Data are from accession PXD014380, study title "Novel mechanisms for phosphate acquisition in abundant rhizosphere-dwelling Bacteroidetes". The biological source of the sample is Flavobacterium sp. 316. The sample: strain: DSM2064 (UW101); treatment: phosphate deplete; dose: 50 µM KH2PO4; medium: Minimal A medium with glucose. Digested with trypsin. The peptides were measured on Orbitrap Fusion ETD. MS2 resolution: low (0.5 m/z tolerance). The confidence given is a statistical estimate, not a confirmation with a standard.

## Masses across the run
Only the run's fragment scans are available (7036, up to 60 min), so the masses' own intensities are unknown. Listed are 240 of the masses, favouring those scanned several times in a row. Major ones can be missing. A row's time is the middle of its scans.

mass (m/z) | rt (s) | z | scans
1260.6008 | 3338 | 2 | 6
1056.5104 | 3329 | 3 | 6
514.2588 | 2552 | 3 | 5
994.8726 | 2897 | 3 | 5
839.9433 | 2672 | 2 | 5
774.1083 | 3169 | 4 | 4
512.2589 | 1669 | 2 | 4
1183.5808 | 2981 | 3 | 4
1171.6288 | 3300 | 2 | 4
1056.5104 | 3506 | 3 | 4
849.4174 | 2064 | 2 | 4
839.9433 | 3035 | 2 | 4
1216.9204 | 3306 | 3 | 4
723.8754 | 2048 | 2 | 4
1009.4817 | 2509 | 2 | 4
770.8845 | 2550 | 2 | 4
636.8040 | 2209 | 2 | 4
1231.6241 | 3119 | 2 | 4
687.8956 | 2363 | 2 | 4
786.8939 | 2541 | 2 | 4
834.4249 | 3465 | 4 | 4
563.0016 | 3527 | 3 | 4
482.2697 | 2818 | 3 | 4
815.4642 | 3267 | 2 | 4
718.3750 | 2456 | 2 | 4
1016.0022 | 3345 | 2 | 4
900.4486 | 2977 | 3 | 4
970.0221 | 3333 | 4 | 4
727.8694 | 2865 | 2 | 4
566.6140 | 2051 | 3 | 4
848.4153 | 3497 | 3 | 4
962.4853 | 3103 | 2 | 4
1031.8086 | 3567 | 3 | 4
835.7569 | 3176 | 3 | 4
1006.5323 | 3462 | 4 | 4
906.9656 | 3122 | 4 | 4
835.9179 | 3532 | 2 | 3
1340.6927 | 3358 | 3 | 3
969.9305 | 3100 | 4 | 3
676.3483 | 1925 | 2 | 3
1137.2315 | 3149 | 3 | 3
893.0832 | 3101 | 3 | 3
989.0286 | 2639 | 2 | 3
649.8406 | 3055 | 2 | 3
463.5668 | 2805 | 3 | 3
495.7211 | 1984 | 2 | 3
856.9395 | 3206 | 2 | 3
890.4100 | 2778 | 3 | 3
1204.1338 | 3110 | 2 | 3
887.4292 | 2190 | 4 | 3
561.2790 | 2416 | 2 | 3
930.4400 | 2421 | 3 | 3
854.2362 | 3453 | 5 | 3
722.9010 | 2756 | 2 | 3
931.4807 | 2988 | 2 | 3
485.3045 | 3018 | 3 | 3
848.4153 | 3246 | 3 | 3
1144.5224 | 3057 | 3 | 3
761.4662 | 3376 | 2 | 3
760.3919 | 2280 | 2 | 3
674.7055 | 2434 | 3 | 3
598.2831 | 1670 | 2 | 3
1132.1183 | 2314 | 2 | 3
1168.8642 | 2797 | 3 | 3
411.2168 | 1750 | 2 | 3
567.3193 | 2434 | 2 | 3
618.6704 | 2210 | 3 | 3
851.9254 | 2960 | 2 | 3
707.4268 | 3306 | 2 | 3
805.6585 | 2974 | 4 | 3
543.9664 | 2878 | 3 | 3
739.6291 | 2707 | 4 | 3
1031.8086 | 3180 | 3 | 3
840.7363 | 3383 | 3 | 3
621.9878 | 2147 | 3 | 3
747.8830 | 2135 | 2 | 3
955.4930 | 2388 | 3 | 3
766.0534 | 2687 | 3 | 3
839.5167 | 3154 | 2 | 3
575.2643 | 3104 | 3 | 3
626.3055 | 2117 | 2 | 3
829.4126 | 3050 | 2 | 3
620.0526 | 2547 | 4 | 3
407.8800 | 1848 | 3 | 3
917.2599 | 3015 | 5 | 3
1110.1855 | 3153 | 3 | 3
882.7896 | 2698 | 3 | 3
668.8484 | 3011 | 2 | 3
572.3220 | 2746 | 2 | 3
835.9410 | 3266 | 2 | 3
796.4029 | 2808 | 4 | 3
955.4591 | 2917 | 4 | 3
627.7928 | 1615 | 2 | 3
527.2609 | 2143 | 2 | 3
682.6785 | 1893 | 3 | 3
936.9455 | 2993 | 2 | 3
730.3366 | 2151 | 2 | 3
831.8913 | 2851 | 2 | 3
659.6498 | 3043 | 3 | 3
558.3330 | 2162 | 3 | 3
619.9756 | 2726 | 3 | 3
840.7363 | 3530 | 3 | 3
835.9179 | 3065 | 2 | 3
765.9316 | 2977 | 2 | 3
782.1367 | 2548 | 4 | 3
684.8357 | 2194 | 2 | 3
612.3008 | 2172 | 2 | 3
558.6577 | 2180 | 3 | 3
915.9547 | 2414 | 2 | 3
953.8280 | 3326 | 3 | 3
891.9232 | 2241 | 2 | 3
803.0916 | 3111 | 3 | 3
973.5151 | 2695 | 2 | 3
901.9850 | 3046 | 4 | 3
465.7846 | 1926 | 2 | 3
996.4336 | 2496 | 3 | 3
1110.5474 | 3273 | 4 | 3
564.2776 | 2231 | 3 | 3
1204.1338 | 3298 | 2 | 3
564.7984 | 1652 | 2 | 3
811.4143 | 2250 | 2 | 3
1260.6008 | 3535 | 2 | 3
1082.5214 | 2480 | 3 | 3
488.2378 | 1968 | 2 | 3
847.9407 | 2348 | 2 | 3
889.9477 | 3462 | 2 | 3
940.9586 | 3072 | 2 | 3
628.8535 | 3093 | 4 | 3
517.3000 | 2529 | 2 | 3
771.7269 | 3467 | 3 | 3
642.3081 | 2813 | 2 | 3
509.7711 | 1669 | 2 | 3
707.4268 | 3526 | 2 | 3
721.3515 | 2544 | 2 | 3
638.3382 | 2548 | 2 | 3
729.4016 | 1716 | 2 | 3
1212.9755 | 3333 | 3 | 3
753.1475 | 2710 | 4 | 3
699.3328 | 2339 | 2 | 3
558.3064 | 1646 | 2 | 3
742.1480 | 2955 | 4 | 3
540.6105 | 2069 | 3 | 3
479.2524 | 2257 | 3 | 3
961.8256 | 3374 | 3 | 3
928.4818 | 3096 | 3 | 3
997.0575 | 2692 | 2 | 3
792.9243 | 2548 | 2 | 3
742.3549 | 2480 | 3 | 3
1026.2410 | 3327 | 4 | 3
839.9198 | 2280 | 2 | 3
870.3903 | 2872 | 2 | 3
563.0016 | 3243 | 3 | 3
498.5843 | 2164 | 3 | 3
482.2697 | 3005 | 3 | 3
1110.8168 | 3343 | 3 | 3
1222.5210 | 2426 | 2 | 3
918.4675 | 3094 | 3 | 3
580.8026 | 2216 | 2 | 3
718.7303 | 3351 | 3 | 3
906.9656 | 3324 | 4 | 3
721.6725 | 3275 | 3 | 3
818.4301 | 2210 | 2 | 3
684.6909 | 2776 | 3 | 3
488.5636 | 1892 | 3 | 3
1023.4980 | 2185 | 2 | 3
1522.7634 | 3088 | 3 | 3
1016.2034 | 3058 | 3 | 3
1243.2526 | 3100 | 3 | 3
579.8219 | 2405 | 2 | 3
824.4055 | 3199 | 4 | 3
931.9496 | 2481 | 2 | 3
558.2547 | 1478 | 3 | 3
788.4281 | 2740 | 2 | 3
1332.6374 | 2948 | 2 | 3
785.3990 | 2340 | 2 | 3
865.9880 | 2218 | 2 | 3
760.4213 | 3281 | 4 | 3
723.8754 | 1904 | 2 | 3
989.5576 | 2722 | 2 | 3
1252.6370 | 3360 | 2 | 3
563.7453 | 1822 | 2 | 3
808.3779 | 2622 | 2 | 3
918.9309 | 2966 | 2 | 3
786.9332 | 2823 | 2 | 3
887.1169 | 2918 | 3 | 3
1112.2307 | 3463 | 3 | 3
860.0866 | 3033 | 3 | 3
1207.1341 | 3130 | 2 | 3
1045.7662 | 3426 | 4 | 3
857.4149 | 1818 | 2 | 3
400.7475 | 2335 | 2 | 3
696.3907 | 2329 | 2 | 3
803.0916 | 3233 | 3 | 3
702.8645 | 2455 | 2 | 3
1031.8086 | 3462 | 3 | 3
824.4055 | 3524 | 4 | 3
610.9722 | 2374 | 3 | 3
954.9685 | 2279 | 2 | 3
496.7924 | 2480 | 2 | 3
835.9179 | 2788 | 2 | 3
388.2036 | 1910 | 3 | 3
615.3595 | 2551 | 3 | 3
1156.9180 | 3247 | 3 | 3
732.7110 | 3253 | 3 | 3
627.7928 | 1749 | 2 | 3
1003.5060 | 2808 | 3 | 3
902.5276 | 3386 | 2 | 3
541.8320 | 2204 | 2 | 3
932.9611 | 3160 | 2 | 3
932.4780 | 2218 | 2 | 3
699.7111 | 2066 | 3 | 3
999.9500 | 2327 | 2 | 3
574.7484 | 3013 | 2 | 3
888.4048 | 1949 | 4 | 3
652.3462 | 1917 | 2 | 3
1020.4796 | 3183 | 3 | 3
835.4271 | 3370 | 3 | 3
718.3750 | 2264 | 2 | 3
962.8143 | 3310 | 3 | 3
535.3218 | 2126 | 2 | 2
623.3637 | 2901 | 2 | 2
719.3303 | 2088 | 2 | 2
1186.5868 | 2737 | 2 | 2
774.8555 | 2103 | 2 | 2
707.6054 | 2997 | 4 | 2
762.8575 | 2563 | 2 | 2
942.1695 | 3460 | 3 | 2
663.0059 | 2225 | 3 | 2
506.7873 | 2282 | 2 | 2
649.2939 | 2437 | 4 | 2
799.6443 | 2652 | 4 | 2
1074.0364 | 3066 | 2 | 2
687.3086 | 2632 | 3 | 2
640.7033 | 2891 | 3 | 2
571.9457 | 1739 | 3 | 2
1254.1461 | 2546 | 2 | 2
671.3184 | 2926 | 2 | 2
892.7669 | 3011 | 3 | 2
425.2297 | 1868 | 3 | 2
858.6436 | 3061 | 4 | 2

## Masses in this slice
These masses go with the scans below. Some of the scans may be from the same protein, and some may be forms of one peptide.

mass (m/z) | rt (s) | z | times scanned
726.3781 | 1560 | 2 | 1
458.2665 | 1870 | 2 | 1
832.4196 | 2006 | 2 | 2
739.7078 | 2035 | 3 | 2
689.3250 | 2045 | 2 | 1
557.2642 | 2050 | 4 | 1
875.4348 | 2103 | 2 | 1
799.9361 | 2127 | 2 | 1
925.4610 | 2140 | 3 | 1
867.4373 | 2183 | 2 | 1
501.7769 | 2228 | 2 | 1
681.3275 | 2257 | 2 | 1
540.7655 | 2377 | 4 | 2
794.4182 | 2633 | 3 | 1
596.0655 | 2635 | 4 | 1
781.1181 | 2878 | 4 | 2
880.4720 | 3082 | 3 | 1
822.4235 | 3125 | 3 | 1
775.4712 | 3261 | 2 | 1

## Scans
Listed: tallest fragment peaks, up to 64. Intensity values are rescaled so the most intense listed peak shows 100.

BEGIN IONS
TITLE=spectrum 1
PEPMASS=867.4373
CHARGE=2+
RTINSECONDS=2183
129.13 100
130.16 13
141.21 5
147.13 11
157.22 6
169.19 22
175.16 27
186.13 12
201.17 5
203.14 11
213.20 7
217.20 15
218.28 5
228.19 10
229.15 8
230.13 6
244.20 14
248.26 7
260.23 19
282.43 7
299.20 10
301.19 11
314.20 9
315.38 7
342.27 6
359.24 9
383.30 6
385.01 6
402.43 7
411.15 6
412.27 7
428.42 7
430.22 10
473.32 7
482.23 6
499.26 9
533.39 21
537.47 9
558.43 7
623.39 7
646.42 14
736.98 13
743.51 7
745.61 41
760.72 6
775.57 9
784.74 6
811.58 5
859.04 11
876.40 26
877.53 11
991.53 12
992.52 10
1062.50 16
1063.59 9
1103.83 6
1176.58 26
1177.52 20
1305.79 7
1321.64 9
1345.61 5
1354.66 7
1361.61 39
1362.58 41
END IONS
Fragment ions: {"175.16": "y1", "533.39": "y4", "646.42": "y5", "775.57": "y6", "876.40": "y7", "991.53": "y8", "1062.50": "y9", "1176.58": "y10", "1361.61": "y12", "745.61": "y13²⁺", "430.22": "b4", "558.43": "b5", "743.51": "b7", "157.22": "y1-H2O", "412.27": "b4-H2O", "217.20": "a2", "877.53": "y7 isotope", "1063.59": "y9 isotope", "1177.52": "y10 isotope", "1362.58": "y12 isotope"}
Potential peptides:
- LMKGQNADTEINMIR, 0.99

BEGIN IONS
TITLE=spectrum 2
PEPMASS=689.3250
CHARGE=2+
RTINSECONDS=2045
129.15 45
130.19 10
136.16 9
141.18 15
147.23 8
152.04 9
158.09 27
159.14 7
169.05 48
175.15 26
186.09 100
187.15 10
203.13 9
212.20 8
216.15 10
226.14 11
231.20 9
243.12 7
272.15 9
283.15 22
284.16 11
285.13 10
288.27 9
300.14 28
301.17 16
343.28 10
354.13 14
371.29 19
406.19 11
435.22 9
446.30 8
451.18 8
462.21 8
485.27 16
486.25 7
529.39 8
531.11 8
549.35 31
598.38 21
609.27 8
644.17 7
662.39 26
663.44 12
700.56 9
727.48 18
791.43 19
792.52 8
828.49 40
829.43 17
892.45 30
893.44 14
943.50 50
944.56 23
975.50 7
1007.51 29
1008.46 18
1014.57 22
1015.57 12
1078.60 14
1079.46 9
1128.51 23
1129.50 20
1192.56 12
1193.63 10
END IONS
Fragment ions: {"175.15": "y1", "288.27": "y2", "435.22": "y3", "549.35": "y4", "662.39": "y5", "791.43": "y6", "892.45": "y7", "1007.51": "y8", "1078.60": "y9", "1192.56": "y10", "186.09": "b2", "300.14": "b3", "371.29": "b4", "486.25": "b5", "943.50": "b9", "169.05": "b2-NH3", "283.15": "b3-NH3", "354.13": "b4-NH3", "272.15": "a3", "343.28": "a4", "158.09": "a2 or y1-NH3", "663.44": "y5 isotope", "792.52": "y6 isotope", "893.44": "y7 isotope", "944.56": "b9 isotope", "1008.46": "y8 isotope", "1079.46": "y9 isotope", "1193.63": "y10 isotope"}
Potential peptides:
- GQNADTEINM[Oxidation]IR, 0.99

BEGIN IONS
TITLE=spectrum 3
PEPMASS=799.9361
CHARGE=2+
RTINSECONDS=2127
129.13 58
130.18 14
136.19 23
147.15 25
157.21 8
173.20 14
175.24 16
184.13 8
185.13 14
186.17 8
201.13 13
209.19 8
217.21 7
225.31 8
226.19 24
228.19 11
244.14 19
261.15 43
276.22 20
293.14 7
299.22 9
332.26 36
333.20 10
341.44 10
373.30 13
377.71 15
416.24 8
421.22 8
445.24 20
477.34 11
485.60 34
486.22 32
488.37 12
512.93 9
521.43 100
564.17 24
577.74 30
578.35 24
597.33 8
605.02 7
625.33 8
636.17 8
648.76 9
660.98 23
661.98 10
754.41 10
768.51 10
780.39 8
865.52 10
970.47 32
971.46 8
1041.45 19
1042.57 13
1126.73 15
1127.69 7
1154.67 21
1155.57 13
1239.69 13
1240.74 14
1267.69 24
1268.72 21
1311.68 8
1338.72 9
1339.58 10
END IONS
Fragment ions: {"147.15": "y1", "261.15": "y2", "332.26": "y3", "445.24": "y4", "228.19": "b2", "488.37": "b4", "625.33": "b5", "754.41": "b6", "970.47": "b8", "485.60": "b8²⁺", "1041.45": "b9", "521.43": "b9²⁺", "1154.67": "b10", "1267.69": "b11", "1338.72": "b12", "244.14": "y2-NH3", "129.13": "a1", "597.33": "a5", "1239.69": "a11", "971.46": "b8 isotope", "1042.57": "b9 isotope", "1155.57": "b10 isotope", "1268.72": "b11 isotope"}
Potential peptides:
- RAIFHETDALIANK, 0.99

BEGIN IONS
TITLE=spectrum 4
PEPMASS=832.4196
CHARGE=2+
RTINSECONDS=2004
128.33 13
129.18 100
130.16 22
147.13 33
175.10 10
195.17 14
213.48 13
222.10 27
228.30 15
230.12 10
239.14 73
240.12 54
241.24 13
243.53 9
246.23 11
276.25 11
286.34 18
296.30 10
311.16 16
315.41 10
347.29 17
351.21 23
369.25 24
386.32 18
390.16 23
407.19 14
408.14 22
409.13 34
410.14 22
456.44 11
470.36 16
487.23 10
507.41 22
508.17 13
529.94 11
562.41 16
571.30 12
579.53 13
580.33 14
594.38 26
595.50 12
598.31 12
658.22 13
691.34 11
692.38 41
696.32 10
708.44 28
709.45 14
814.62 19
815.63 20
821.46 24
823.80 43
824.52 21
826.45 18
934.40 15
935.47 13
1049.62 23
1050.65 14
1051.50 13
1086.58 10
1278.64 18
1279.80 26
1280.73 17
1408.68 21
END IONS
Fragment ions: {"147.13": "y1", "246.23": "y2", "347.29": "y3", "507.41": "y4", "594.38": "y5", "708.44": "y6", "821.46": "y7", "1049.62": "y9", "1278.64": "y11", "386.32": "b3", "487.23": "b4", "579.53": "b10²⁺", "129.18": "y1-H2O", "228.30": "y2-H2O", "691.34": "y6-NH3", "369.25": "b3-NH3", "470.36": "b4-NH3", "598.31": "b5-NH3", "826.45": "b7-NH3", "823.80": "prec-H2O²⁺", "595.50": "y5 isotope", "709.45": "y6 isotope", "1050.65": "y9 isotope"}
Potential peptides:
- NKE[Methyl]TQDLLNSC[Carbamidomethyl]TVK, 0.65
- NK[Methyl]ETQDLLNSC[Carbamidomethyl]TVK, 0.25
The doubt is over which residue is modified.

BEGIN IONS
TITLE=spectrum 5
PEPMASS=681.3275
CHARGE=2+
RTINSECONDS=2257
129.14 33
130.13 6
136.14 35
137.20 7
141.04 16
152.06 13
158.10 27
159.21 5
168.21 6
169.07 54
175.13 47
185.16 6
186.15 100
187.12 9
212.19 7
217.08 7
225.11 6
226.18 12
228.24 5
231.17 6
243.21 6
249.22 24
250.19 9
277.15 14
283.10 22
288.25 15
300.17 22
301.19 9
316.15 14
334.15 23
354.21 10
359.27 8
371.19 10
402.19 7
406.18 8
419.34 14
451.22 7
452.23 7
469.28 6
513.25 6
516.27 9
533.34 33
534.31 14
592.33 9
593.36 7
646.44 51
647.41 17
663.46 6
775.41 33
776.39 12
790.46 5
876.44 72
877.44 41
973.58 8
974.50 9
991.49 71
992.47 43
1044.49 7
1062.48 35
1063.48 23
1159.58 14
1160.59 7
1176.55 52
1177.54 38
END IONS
Compared with scan 2, the neutral mass is about 16.00 Da lighter. Shared peaks include scan 2's b2, b3, b4, y1 and y2. Moved by the same mass: that scan's y3 to 419.34, y4 to 533.34, y5 to 646.44, y6 to 775.41, y7 to 876.44.
Fragment ions: {"175.13": "y1", "288.25": "y2", "419.34": "y3", "533.34": "y4", "646.44": "y5", "775.41": "y6", "876.44": "y7", "991.49": "y8", "1062.48": "y9", "1176.55": "y10", "186.15": "b2", "300.17": "b3", "371.19": "b4", "402.19": "y3-NH3", "516.27": "y4-NH3", "973.58": "y8-H2O", "974.50": "y8-NH3", "1044.49": "y9-H2O", "168.21": "b2-H2O", "169.07": "b2-NH3", "283.10": "b3-NH3", "354.21": "b4-NH3", "469.28": "b5-NH3", "158.10": "a2 or y1-NH3", "1159.58": "y10-NH3 or a11", "534.31": "y4 isotope", "647.41": "y5 isotope", "776.39": "y6 isotope", "877.44": "y7 isotope", "992.47": "y8 isotope", "1063.48": "y9 isotope", "1177.54": "y10 isotope"}
Potential peptides:
- GQNADTEINMIR, 0.99

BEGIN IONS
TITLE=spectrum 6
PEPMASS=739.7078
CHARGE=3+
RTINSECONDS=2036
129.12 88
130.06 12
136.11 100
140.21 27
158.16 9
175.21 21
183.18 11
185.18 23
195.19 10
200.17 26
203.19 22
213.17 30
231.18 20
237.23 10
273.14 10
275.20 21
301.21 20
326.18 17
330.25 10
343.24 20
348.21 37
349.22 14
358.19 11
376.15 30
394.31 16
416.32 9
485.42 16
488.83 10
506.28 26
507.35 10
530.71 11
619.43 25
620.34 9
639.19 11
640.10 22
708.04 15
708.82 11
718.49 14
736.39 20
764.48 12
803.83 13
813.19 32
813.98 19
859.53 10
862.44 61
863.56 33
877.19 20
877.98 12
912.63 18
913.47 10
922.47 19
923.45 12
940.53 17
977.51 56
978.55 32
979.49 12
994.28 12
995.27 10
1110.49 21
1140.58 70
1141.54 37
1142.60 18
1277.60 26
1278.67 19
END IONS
Fragment ions: {"175.21": "y1", "343.24": "y3", "506.28": "y4", "619.43": "y5", "718.49": "y6", "862.44": "y8", "977.51": "y9", "1140.58": "y10", "1277.60": "y11", "639.19": "y11²⁺", "708.04": "y12²⁺", "764.48": "y13²⁺", "813.19": "y14²⁺", "877.19": "y15²⁺", "912.63": "y16²⁺", "994.28": "y17²⁺", "231.18": "b2", "940.53": "b8", "326.18": "y3-NH3", "213.17": "b2-H2O", "376.15": "b3-H2O", "922.47": "b8-H2O", "203.19": "a2", "136.11": "immonium Y", "507.35": "y4 isotope", "620.34": "y5 isotope", "863.56": "y8 isotope", "978.55": "y9 isotope", "1141.54": "y10 isotope", "1278.67": "y11 isotope"}
Potential peptides:
- ETYAKPLHHYN[Deamidated]GSVIYPAR, 0.98

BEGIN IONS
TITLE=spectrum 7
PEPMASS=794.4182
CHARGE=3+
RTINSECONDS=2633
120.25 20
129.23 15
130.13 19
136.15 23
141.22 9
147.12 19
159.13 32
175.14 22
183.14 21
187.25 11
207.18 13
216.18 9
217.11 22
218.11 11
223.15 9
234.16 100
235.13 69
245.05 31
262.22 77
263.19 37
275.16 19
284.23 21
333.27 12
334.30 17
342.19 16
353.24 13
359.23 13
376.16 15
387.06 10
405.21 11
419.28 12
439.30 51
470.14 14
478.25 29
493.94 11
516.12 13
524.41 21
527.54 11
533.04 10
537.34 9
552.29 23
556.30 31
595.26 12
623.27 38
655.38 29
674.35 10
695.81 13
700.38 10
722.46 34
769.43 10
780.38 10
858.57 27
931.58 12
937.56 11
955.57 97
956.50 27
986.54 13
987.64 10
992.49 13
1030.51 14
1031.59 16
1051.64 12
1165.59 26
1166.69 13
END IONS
Fragment ions: {"147.12": "y1", "234.16": "y2", "333.27": "y3", "858.57": "y8", "955.57": "y9", "478.25": "y9²⁺", "1165.59": "y11", "262.22": "b2", "376.16": "b3", "931.58": "b8", "1030.51": "b9", "130.13": "y1-NH3", "216.18": "y2-H2O", "217.11": "y2-NH3", "937.56": "y9-H2O", "1051.64": "y10-NH3 or y19-H2O²⁺", "120.25": "immonium F", "159.13": "immonium W", "956.50": "y9 isotope", "1166.69": "y11 isotope"}
Potential peptides:
- NFNPAIHHVWPIPPDEIAVSK, 0.99

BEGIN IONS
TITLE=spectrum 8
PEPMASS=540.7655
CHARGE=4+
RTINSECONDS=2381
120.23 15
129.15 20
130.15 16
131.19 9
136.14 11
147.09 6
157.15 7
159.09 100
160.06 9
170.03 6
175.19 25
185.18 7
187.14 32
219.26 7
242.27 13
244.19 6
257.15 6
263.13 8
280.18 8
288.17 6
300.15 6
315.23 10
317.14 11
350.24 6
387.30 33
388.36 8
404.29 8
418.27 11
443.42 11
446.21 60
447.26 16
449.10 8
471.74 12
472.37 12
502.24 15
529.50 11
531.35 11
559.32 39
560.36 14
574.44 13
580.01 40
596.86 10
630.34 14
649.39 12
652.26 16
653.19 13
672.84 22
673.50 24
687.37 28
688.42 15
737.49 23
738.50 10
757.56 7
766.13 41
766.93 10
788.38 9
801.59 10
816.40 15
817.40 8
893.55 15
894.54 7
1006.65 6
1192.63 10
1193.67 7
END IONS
Fragment ions: {"175.19": "y1", "387.30": "y3", "649.39": "y5", "529.50": "y8²⁺", "580.01": "y9²⁺", "672.84": "y10²⁺", "449.10": "y10³⁺", "737.49": "y11²⁺", "766.13": "y12²⁺", "801.59": "y13²⁺", "317.14": "b2", "446.21": "b3", "559.32": "b4", "280.18": "b4²⁺", "630.34": "b5", "687.37": "b6", "816.40": "b7", "157.15": "y1-H2O", "257.15": "y2-NH3", "300.15": "b2-NH3", "129.15": "a1", "418.27": "a3", "531.35": "a4", "788.38": "a7", "120.23": "immonium F", "159.09": "immonium W", "388.36": "y3 isotope", "447.26": "b3 isotope", "560.36": "b4 isotope", "688.42": "b6 isotope", "817.40": "b7 isotope"}
Potential peptides:
- RC[Carbamidomethyl]ELAGEWTDRHFDLVR, 0.99

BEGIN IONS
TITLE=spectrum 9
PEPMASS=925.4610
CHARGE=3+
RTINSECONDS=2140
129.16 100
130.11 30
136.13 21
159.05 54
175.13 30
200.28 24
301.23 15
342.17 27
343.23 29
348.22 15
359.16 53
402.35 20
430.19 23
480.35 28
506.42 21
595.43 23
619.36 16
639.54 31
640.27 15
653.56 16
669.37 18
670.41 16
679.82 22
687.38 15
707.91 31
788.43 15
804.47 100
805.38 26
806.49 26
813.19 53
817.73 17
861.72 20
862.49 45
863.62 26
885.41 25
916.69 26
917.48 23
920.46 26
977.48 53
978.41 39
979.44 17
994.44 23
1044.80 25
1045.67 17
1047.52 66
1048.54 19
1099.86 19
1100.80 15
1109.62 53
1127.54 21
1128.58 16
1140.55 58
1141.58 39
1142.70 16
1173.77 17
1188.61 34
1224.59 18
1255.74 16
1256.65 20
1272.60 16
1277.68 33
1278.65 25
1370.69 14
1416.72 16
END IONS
Against scan 6, the neutral mass is about 557.26 Da heavier. Recurring here: scan 6's y5, y8, y9, y10, y11, y11²⁺, y12²⁺ and y14²⁺.
Fragment ions: {"175.13": "y1", "343.23": "y3", "506.42": "y4", "619.36": "y5", "862.49": "y8", "977.48": "y9", "1140.55": "y10", "1277.68": "y11", "639.54": "y11²⁺", "707.91": "y12²⁺", "813.19": "y14²⁺", "1044.80": "y18²⁺", "359.16": "b3", "430.19": "b4", "687.38": "b6", "669.37": "b6-H2O", "788.43": "b7 or y7-NH3", "994.44": "a9 or y17²⁺", "136.13": "immonium Y", "159.05": "immonium W", "863.62": "y8 isotope", "978.41": "y9 isotope", "1141.58": "y10 isotope", "1278.65": "y11 isotope"}
Potential peptides:
- WGDAKETYAKPLHHYN[Deamidated]GSVIYPAR, 0.98

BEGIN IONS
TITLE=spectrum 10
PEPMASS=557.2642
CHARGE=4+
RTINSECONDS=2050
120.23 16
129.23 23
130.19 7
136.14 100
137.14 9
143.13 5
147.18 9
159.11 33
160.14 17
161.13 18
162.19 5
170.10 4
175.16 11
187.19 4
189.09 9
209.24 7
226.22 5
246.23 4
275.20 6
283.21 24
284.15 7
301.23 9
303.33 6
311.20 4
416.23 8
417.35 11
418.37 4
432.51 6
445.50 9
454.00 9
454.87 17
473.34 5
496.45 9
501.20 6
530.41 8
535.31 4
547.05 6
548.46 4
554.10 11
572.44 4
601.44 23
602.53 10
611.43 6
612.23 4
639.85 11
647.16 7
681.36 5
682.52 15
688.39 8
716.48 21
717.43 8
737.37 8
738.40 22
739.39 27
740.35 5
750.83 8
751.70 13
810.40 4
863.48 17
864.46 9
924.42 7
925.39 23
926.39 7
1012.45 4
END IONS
Fragment ions: {"175.16": "y1", "303.33": "y2", "417.35": "y3", "209.24": "y3²⁺", "530.41": "y4", "601.44": "y5", "301.23": "y5²⁺", "716.48": "y6", "496.45": "y8²⁺", "554.10": "y9²⁺", "611.43": "y10²⁺", "688.39": "y17³⁺", "311.20": "b2", "283.21": "a2", "682.52": "y12²⁺ or b11²⁺", "863.48": "y7 or b6", "120.23": "immonium F", "136.14": "immonium Y", "418.37": "y3 isotope", "602.53": "y5 isotope", "717.43": "y6 isotope"}
Potential peptides:
- YFDYHHAAN[Deamidated]DKFDAINKR, 0.90

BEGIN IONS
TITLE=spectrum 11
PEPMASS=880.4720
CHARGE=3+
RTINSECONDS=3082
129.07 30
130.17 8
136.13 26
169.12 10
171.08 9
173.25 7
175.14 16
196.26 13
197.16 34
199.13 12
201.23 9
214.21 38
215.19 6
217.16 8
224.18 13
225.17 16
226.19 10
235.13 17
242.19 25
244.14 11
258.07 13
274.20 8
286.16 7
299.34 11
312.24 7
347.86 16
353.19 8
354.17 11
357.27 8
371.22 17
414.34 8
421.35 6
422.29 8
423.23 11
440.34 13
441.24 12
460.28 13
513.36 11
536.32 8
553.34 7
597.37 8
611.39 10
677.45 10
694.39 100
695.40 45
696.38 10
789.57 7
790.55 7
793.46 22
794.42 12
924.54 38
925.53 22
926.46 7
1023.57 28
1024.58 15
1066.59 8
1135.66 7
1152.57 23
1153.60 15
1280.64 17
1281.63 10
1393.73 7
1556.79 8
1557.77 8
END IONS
Fragment ions: {"175.14": "y1", "274.20": "y2", "460.28": "y3", "597.37": "y4", "299.34": "y4²⁺", "694.39": "y5", "347.86": "y5²⁺", "793.46": "y6", "924.54": "y7", "1023.57": "y8", "1152.57": "y9", "1280.64": "y10", "1393.73": "y11", "1556.79": "y12", "242.19": "b2", "371.22": "b3", "286.16": "b5²⁺", "789.57": "b20³⁺", "677.45": "y5-NH3", "224.18": "b2-H2O", "225.17": "b2-NH3", "353.19": "b3-H2O", "354.17": "b3-NH3", "553.34": "b5-H2O", "611.39": "b6-NH3", "1066.59": "b10-NH3", "214.21": "a2", "136.13": "immonium Y", "695.40": "y5 isotope", "794.42": "y6 isotope", "925.53": "y7 isotope", "1024.58": "y8 isotope", "1153.60": "y9 isotope", "1281.63": "y10 isotope", "1557.77": "y12 isotope"}
Potential peptides:
- QLESLGLDKVYLQEVMVPHWVR, 0.99

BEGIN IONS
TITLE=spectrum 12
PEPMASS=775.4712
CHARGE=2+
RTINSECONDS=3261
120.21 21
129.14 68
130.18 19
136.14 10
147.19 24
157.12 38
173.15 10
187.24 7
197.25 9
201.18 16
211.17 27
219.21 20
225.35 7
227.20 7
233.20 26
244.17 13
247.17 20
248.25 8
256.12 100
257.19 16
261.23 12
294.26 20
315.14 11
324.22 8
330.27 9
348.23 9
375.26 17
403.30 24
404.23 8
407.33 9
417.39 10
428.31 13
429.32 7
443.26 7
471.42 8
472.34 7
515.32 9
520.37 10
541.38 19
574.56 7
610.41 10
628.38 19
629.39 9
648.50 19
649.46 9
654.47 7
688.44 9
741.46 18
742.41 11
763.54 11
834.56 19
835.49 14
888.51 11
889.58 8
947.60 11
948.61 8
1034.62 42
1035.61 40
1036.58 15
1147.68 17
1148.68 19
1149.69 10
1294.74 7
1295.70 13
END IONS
Fragment ions: {"147.19": "y1", "294.26": "y2", "407.33": "y3", "520.37": "y4", "648.50": "y5", "763.54": "y6", "834.56": "y7", "947.60": "y8", "1034.62": "y9", "1147.68": "y10", "574.56": "y10²⁺", "1294.74": "y11", "157.12": "b2", "256.12": "b3", "403.30": "b4", "129.14": "a2", "375.26": "a4", "688.44": "a7 or y12-H2O²⁺", "120.21": "immonium F", "404.23": "b4 isotope", "649.46": "y5 isotope", "948.61": "y8 isotope"}
Potential peptides:
- GVVFISIADKLLFK, 0.99

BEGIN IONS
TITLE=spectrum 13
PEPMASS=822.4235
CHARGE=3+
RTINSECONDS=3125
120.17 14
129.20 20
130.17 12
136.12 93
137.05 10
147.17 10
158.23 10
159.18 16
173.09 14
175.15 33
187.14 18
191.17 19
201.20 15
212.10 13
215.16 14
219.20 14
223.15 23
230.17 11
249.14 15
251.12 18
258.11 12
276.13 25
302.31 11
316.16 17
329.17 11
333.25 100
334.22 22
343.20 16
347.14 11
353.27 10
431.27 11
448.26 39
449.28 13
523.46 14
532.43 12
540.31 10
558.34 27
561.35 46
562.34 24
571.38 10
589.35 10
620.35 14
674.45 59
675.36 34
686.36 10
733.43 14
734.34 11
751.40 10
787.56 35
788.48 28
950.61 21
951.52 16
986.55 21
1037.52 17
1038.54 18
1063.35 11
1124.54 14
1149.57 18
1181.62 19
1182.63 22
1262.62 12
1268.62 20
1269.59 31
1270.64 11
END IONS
Fragment ions: {"147.17": "y1", "558.34": "y5", "686.36": "y6", "986.55": "y10", "1149.57": "y11", "1262.62": "y12", "219.20": "b2", "276.13": "b3", "347.14": "b4", "589.35": "b6", "129.20": "y1-H2O", "540.31": "y5-H2O", "258.11": "b3-H2O", "329.17": "b4-H2O", "571.38": "b6-H2O", "191.17": "a2", "448.26": "a5", "201.20": "b2-H2O or y2-NH3", "1124.54": "b22²⁺ or y22²⁺", "120.17": "immonium F", "136.12": "immonium Y"}
Potential peptides:
- AFGAEIADEVSILYGGSVKPENAK, 0.90

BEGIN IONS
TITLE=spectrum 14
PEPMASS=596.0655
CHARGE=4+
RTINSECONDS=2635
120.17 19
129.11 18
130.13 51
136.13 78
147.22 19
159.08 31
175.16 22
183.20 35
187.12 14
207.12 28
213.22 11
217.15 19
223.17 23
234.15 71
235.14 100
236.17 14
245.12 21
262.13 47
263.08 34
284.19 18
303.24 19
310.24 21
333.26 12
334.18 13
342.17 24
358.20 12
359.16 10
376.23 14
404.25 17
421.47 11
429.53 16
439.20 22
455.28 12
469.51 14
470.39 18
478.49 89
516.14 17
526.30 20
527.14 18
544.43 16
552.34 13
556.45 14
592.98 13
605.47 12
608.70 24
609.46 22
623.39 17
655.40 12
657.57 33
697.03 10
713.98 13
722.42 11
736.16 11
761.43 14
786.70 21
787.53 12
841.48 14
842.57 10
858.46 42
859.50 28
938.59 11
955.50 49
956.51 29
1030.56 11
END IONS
Same neutral mass as scan 7, at another charge and at about the same time. Shared peaks include that scan's b3, b9, y1, y2, y3, y8, y9 and y9²⁺.
Fragment ions: {"147.22": "y1", "234.15": "y2", "333.26": "y3", "404.25": "y4", "761.43": "y7", "858.46": "y8", "955.50": "y9", "478.49": "y9²⁺", "262.13": "b2", "376.23": "b3", "1030.56": "b9", "657.57": "b11²⁺", "713.98": "b12²⁺", "129.11": "y1-H2O", "130.13": "y1-NH3", "217.15": "y2-NH3", "841.48": "y8-NH3", "245.12": "b2-NH3", "358.20": "b3-H2O", "120.17": "immonium F", "159.08": "immonium W", "842.57": "y8-NH3 isotope", "859.50": "y8 isotope", "956.51": "y9 isotope"}
Potential peptides:
- NFNPAIHHVWPIPPDEIAVSK, 0.99

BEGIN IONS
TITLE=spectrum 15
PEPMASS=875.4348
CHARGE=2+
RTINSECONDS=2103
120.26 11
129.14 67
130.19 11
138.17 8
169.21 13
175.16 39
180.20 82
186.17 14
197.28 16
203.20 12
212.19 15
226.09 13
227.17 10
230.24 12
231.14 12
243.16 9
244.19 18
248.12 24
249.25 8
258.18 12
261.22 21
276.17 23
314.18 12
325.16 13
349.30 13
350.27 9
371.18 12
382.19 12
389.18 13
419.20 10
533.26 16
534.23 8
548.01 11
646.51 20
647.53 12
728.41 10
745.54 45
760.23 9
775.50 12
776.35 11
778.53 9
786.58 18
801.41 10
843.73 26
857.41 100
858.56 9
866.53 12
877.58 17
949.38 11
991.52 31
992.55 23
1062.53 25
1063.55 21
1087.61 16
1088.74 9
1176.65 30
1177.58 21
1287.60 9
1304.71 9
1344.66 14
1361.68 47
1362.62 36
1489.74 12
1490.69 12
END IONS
Against scan 1, the neutral mass is about 15.99 Da heavier. The peaks in common include that scan's y4, y5, y6, y8, y9, y10, y12 and y13²⁺.
Fragment ions: {"175.16": "y1", "419.20": "y3", "533.26": "y4", "646.51": "y5", "775.50": "y6", "991.52": "y8", "1062.53": "y9", "1176.65": "y10", "1304.71": "y11", "1361.68": "y12", "1489.74": "y13", "745.54": "y13²⁺", "261.22": "b2", "389.18": "b3", "1287.60": "y11-NH3", "1344.66": "y12-NH3", "243.16": "b2-H2O", "371.18": "b3-H2O", "857.41": "b8-NH3", "1087.61": "b10-NH3", "866.53": "prec-H2O²⁺", "858.56": "b8-NH3 isotope", "992.55": "y8 isotope", "1088.74": "b10-NH3 isotope", "1177.58": "y10 isotope", "1362.62": "y12 isotope", "1490.69": "y13 isotope"}
Potential peptides:
- LM[Oxidation]KGQNADTEINMIR, 0.99

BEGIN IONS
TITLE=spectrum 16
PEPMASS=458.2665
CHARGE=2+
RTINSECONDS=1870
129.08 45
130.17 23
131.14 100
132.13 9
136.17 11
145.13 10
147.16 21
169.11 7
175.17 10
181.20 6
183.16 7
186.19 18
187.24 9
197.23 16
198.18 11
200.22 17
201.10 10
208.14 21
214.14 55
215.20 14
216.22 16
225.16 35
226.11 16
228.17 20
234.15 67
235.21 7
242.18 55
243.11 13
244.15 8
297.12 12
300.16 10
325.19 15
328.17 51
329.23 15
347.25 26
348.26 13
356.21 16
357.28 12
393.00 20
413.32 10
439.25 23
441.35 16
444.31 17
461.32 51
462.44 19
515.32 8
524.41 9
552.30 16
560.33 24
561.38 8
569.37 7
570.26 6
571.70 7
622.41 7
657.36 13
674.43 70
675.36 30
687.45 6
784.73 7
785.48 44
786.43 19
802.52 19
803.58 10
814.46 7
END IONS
Fragment ions: {"147.16": "y1", "234.15": "y2", "347.25": "y3", "461.32": "y4", "560.33": "y5", "674.43": "y6", "802.52": "y7", "242.18": "b2", "356.21": "b3", "569.37": "b5", "129.08": "y1-H2O", "444.31": "y4-NH3", "657.36": "y6-NH3", "785.48": "y7-NH3", "225.16": "b2-NH3", "552.30": "b5-NH3", "214.14": "a2", "328.17": "a3", "462.44": "y4 isotope", "561.38": "y5 isotope", "675.36": "y6 isotope", "786.43": "y7-NH3 isotope", "803.58": "y7 isotope"}
Potential peptides:
- LQNVNISK, 0.99

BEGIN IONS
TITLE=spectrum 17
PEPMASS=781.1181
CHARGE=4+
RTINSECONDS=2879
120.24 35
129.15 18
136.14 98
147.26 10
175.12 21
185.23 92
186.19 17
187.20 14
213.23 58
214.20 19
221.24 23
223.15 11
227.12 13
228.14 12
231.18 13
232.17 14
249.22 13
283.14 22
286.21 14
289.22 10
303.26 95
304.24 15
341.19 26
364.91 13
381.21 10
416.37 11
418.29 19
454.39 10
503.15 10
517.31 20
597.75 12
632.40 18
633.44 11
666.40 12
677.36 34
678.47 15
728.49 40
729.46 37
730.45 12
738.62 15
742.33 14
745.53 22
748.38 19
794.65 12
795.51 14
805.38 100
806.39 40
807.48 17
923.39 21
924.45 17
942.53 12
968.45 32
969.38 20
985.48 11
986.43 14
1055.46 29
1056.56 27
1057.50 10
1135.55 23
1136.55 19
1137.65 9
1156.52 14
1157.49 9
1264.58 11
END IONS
Fragment ions: {"175.12": "y1", "303.26": "y2", "418.29": "y3", "517.31": "y4", "677.36": "y5", "748.38": "y6", "805.38": "y7", "968.45": "y8", "1055.46": "y9", "1156.52": "y10", "213.23": "b2", "1135.55": "b9", "738.62": "b12²⁺", "286.21": "y2-NH3", "185.23": "a2", "120.24": "immonium F", "136.14": "immonium Y", "678.47": "y5 isotope", "806.39": "y7 isotope", "969.38": "y8 isotope", "1136.55": "b9 isotope", "1157.49": "y10 isotope"}
Potential peptides:
- IVFYNRPMNPENIETFTSYGAC[Carbamidomethyl]VDQR, 0.99

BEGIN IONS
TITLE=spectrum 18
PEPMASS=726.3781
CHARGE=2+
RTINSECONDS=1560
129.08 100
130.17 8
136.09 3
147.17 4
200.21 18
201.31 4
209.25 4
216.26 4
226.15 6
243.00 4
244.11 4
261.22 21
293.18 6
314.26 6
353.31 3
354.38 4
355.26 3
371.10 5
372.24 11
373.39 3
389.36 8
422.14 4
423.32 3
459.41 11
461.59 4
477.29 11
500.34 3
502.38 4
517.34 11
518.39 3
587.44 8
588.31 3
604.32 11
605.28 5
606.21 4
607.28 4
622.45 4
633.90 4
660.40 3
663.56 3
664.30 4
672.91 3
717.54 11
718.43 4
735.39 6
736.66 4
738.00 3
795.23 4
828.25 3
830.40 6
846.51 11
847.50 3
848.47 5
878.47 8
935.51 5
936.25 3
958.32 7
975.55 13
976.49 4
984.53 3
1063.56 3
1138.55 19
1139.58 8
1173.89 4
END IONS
Fragment ions: nothing assigned
Potential peptides: unidentified

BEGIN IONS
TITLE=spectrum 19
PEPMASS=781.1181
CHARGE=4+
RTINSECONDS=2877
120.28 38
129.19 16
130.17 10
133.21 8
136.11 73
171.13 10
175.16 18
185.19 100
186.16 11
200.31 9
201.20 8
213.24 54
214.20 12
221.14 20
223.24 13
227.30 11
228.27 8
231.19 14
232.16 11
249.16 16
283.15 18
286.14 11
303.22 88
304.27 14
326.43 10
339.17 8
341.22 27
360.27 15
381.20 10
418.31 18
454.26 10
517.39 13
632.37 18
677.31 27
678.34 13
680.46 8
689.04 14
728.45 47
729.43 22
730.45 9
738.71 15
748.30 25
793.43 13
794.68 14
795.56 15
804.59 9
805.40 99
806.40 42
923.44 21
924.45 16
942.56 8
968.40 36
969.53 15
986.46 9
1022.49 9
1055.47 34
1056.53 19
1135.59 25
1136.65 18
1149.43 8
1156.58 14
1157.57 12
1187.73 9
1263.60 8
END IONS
The same precursor as scan 17 and at about the same time. The peaks in common include that scan's y3, y4, y5, y6, y7, y8, y9 and y10.
Fragment ions: {"175.16": "y1", "303.22": "y2", "418.31": "y3", "517.39": "y4", "677.31": "y5", "339.17": "y5²⁺", "748.30": "y6", "805.40": "y7", "968.40": "y8", "1055.47": "y9", "1156.58": "y10", "213.24": "b2", "360.27": "b3", "793.43": "b6", "1135.59": "b9", "1187.73": "b20²⁺", "286.14": "y2-NH3", "185.19": "a2", "120.28": "immonium F", "136.11": "immonium Y", "678.34": "y5 isotope", "806.40": "y7 isotope", "969.53": "y8 isotope", "1056.53": "y9 isotope", "1136.65": "b9 isotope", "1157.57": "y10 isotope"}
Potential peptides:
- IVFYNRPMNPENIETFTSYGAC[Carbamidomethyl]VDQR, 0.99

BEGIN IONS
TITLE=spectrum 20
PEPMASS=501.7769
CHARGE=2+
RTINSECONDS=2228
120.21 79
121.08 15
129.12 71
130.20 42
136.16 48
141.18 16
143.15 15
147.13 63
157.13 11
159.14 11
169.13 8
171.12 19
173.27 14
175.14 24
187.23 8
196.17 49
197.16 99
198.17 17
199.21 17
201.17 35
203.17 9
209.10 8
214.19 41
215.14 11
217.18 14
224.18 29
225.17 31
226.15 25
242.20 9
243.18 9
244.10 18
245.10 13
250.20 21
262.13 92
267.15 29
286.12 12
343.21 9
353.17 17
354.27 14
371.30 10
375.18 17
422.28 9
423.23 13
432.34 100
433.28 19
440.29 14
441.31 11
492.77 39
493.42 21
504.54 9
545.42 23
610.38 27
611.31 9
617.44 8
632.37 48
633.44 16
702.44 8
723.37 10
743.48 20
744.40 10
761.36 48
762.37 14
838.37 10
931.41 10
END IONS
Fragment ions: {"147.13": "y1", "262.13": "y2", "375.18": "y3", "432.34": "y4", "545.42": "y5", "632.37": "y6", "761.36": "y7", "242.20": "b2", "371.30": "b3", "129.12": "y1-H2O", "244.10": "y2-H2O", "224.18": "b2-H2O", "225.17": "b2-NH3", "353.17": "b3-H2O", "440.29": "b4-H2O", "610.38": "b6-H2O", "723.37": "b7-H2O", "838.37": "b8-H2O", "214.19": "a2", "343.21": "a3", "492.77": "prec-H2O²⁺", "433.28": "y4 isotope", "633.44": "y6 isotope", "762.37": "y7 isotope"}
Potential peptides:
- QLESLGLDK, 0.99

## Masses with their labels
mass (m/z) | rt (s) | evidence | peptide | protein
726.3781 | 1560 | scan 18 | unlabelled | -
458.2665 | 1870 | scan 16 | LQNVNISK | Por secretion system C-terminal sorting domain-containing protein (A0ABY0L9C1)
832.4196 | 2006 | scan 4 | NKE[Methyl]TQDLLNSC[Carbamidomethyl]TVK (site uncertain) | motB
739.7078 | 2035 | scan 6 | ETYAKPLHHYN[Deamidated]GSVIYPAR | RagB/SusD domain-containing protein (A0A444VSV8)
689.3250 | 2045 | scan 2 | GQNADTEINM[Oxidation]IR | RagB/SusD domain-containing protein (A0A444VSV8)
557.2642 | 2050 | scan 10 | YFDYHHAAN[Deamidated]DKFDAINKR | Carboxypeptidase Q (A0A444VUU4)
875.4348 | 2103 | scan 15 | LM[Oxidation]KGQNADTEINMIR | RagB/SusD domain-containing protein (A0A444VSV8)
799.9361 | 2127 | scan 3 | RAIFHETDALIANK | tpiA
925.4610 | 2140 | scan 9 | WGDAKETYAKPLHHYN[Deamidated]GSVIYPAR | RagB/SusD domain-containing protein (A0A444VSV8)
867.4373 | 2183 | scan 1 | LMKGQNADTEINMIR | RagB/SusD domain-containing protein (A0A444VSV8)
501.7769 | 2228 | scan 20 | QLESLGLDK | Carboxypeptidase Q (A0A444VUU4)
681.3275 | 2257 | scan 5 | GQNADTEINMIR | RagB/SusD domain-containing protein (A0A444VSV8)
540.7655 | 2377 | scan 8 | RC[Carbamidomethyl]ELAGEWTDRHFDLVR | RagB/SusD domain-containing protein (A0A444VSV8)
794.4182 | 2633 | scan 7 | NFNPAIHHVWPIPPDEIAVSK | RagB/SusD domain-containing protein (A0A444VSV8)
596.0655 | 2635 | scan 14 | NFNPAIHHVWPIPPDEIAVSK | RagB/SusD domain-containing protein (A0A444VSV8)
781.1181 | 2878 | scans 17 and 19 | IVFYNRPMNPENIETFTSYGAC[Carbamidomethyl]VDQR | Carboxypeptidase Q (A0A444VUU4)
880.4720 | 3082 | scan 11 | QLESLGLDKVYLQEVMVPHWVR | Carboxypeptidase Q (A0A444VUU4)
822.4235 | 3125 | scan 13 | AFGAEIADEVSILYGGSVKPENAK | a variant or close relative of tpiA
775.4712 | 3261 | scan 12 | GVVFISIADKLLFK | motB

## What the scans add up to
- Scans 1, 2, 5, 6, 7, 8, 9, 14 and 15: 6 peptides of RagB/SusD domain-containing protein (NU08_4293, A0A444VSV8, Flavobacterium anhuiense). These scans cover residues 406-420 and 441-502 of its 511 residues.
- Scans 3 and 13: 2 peptides of Triosephosphate isomerase (tpiA, A0ABY0LFS2, Flavobacterium anhuiense) or of its close relatives.
- Scans 4 and 12: 2 peptides of Chemotaxis protein MotB (motB, A0A1G5FXW6, Flavobacterium anhuiense). These scans cover residues 30-43 and 139-152 of its 277 residues.
- Scans 10, 11, 17, 19 and 20: 4 peptides of Carboxypeptidase Q (NU08_3908, A0A444VUU4, Flavobacterium anhuiense). These scans cover residues 71-92, 150-175 and 419-436 of its 463 residues.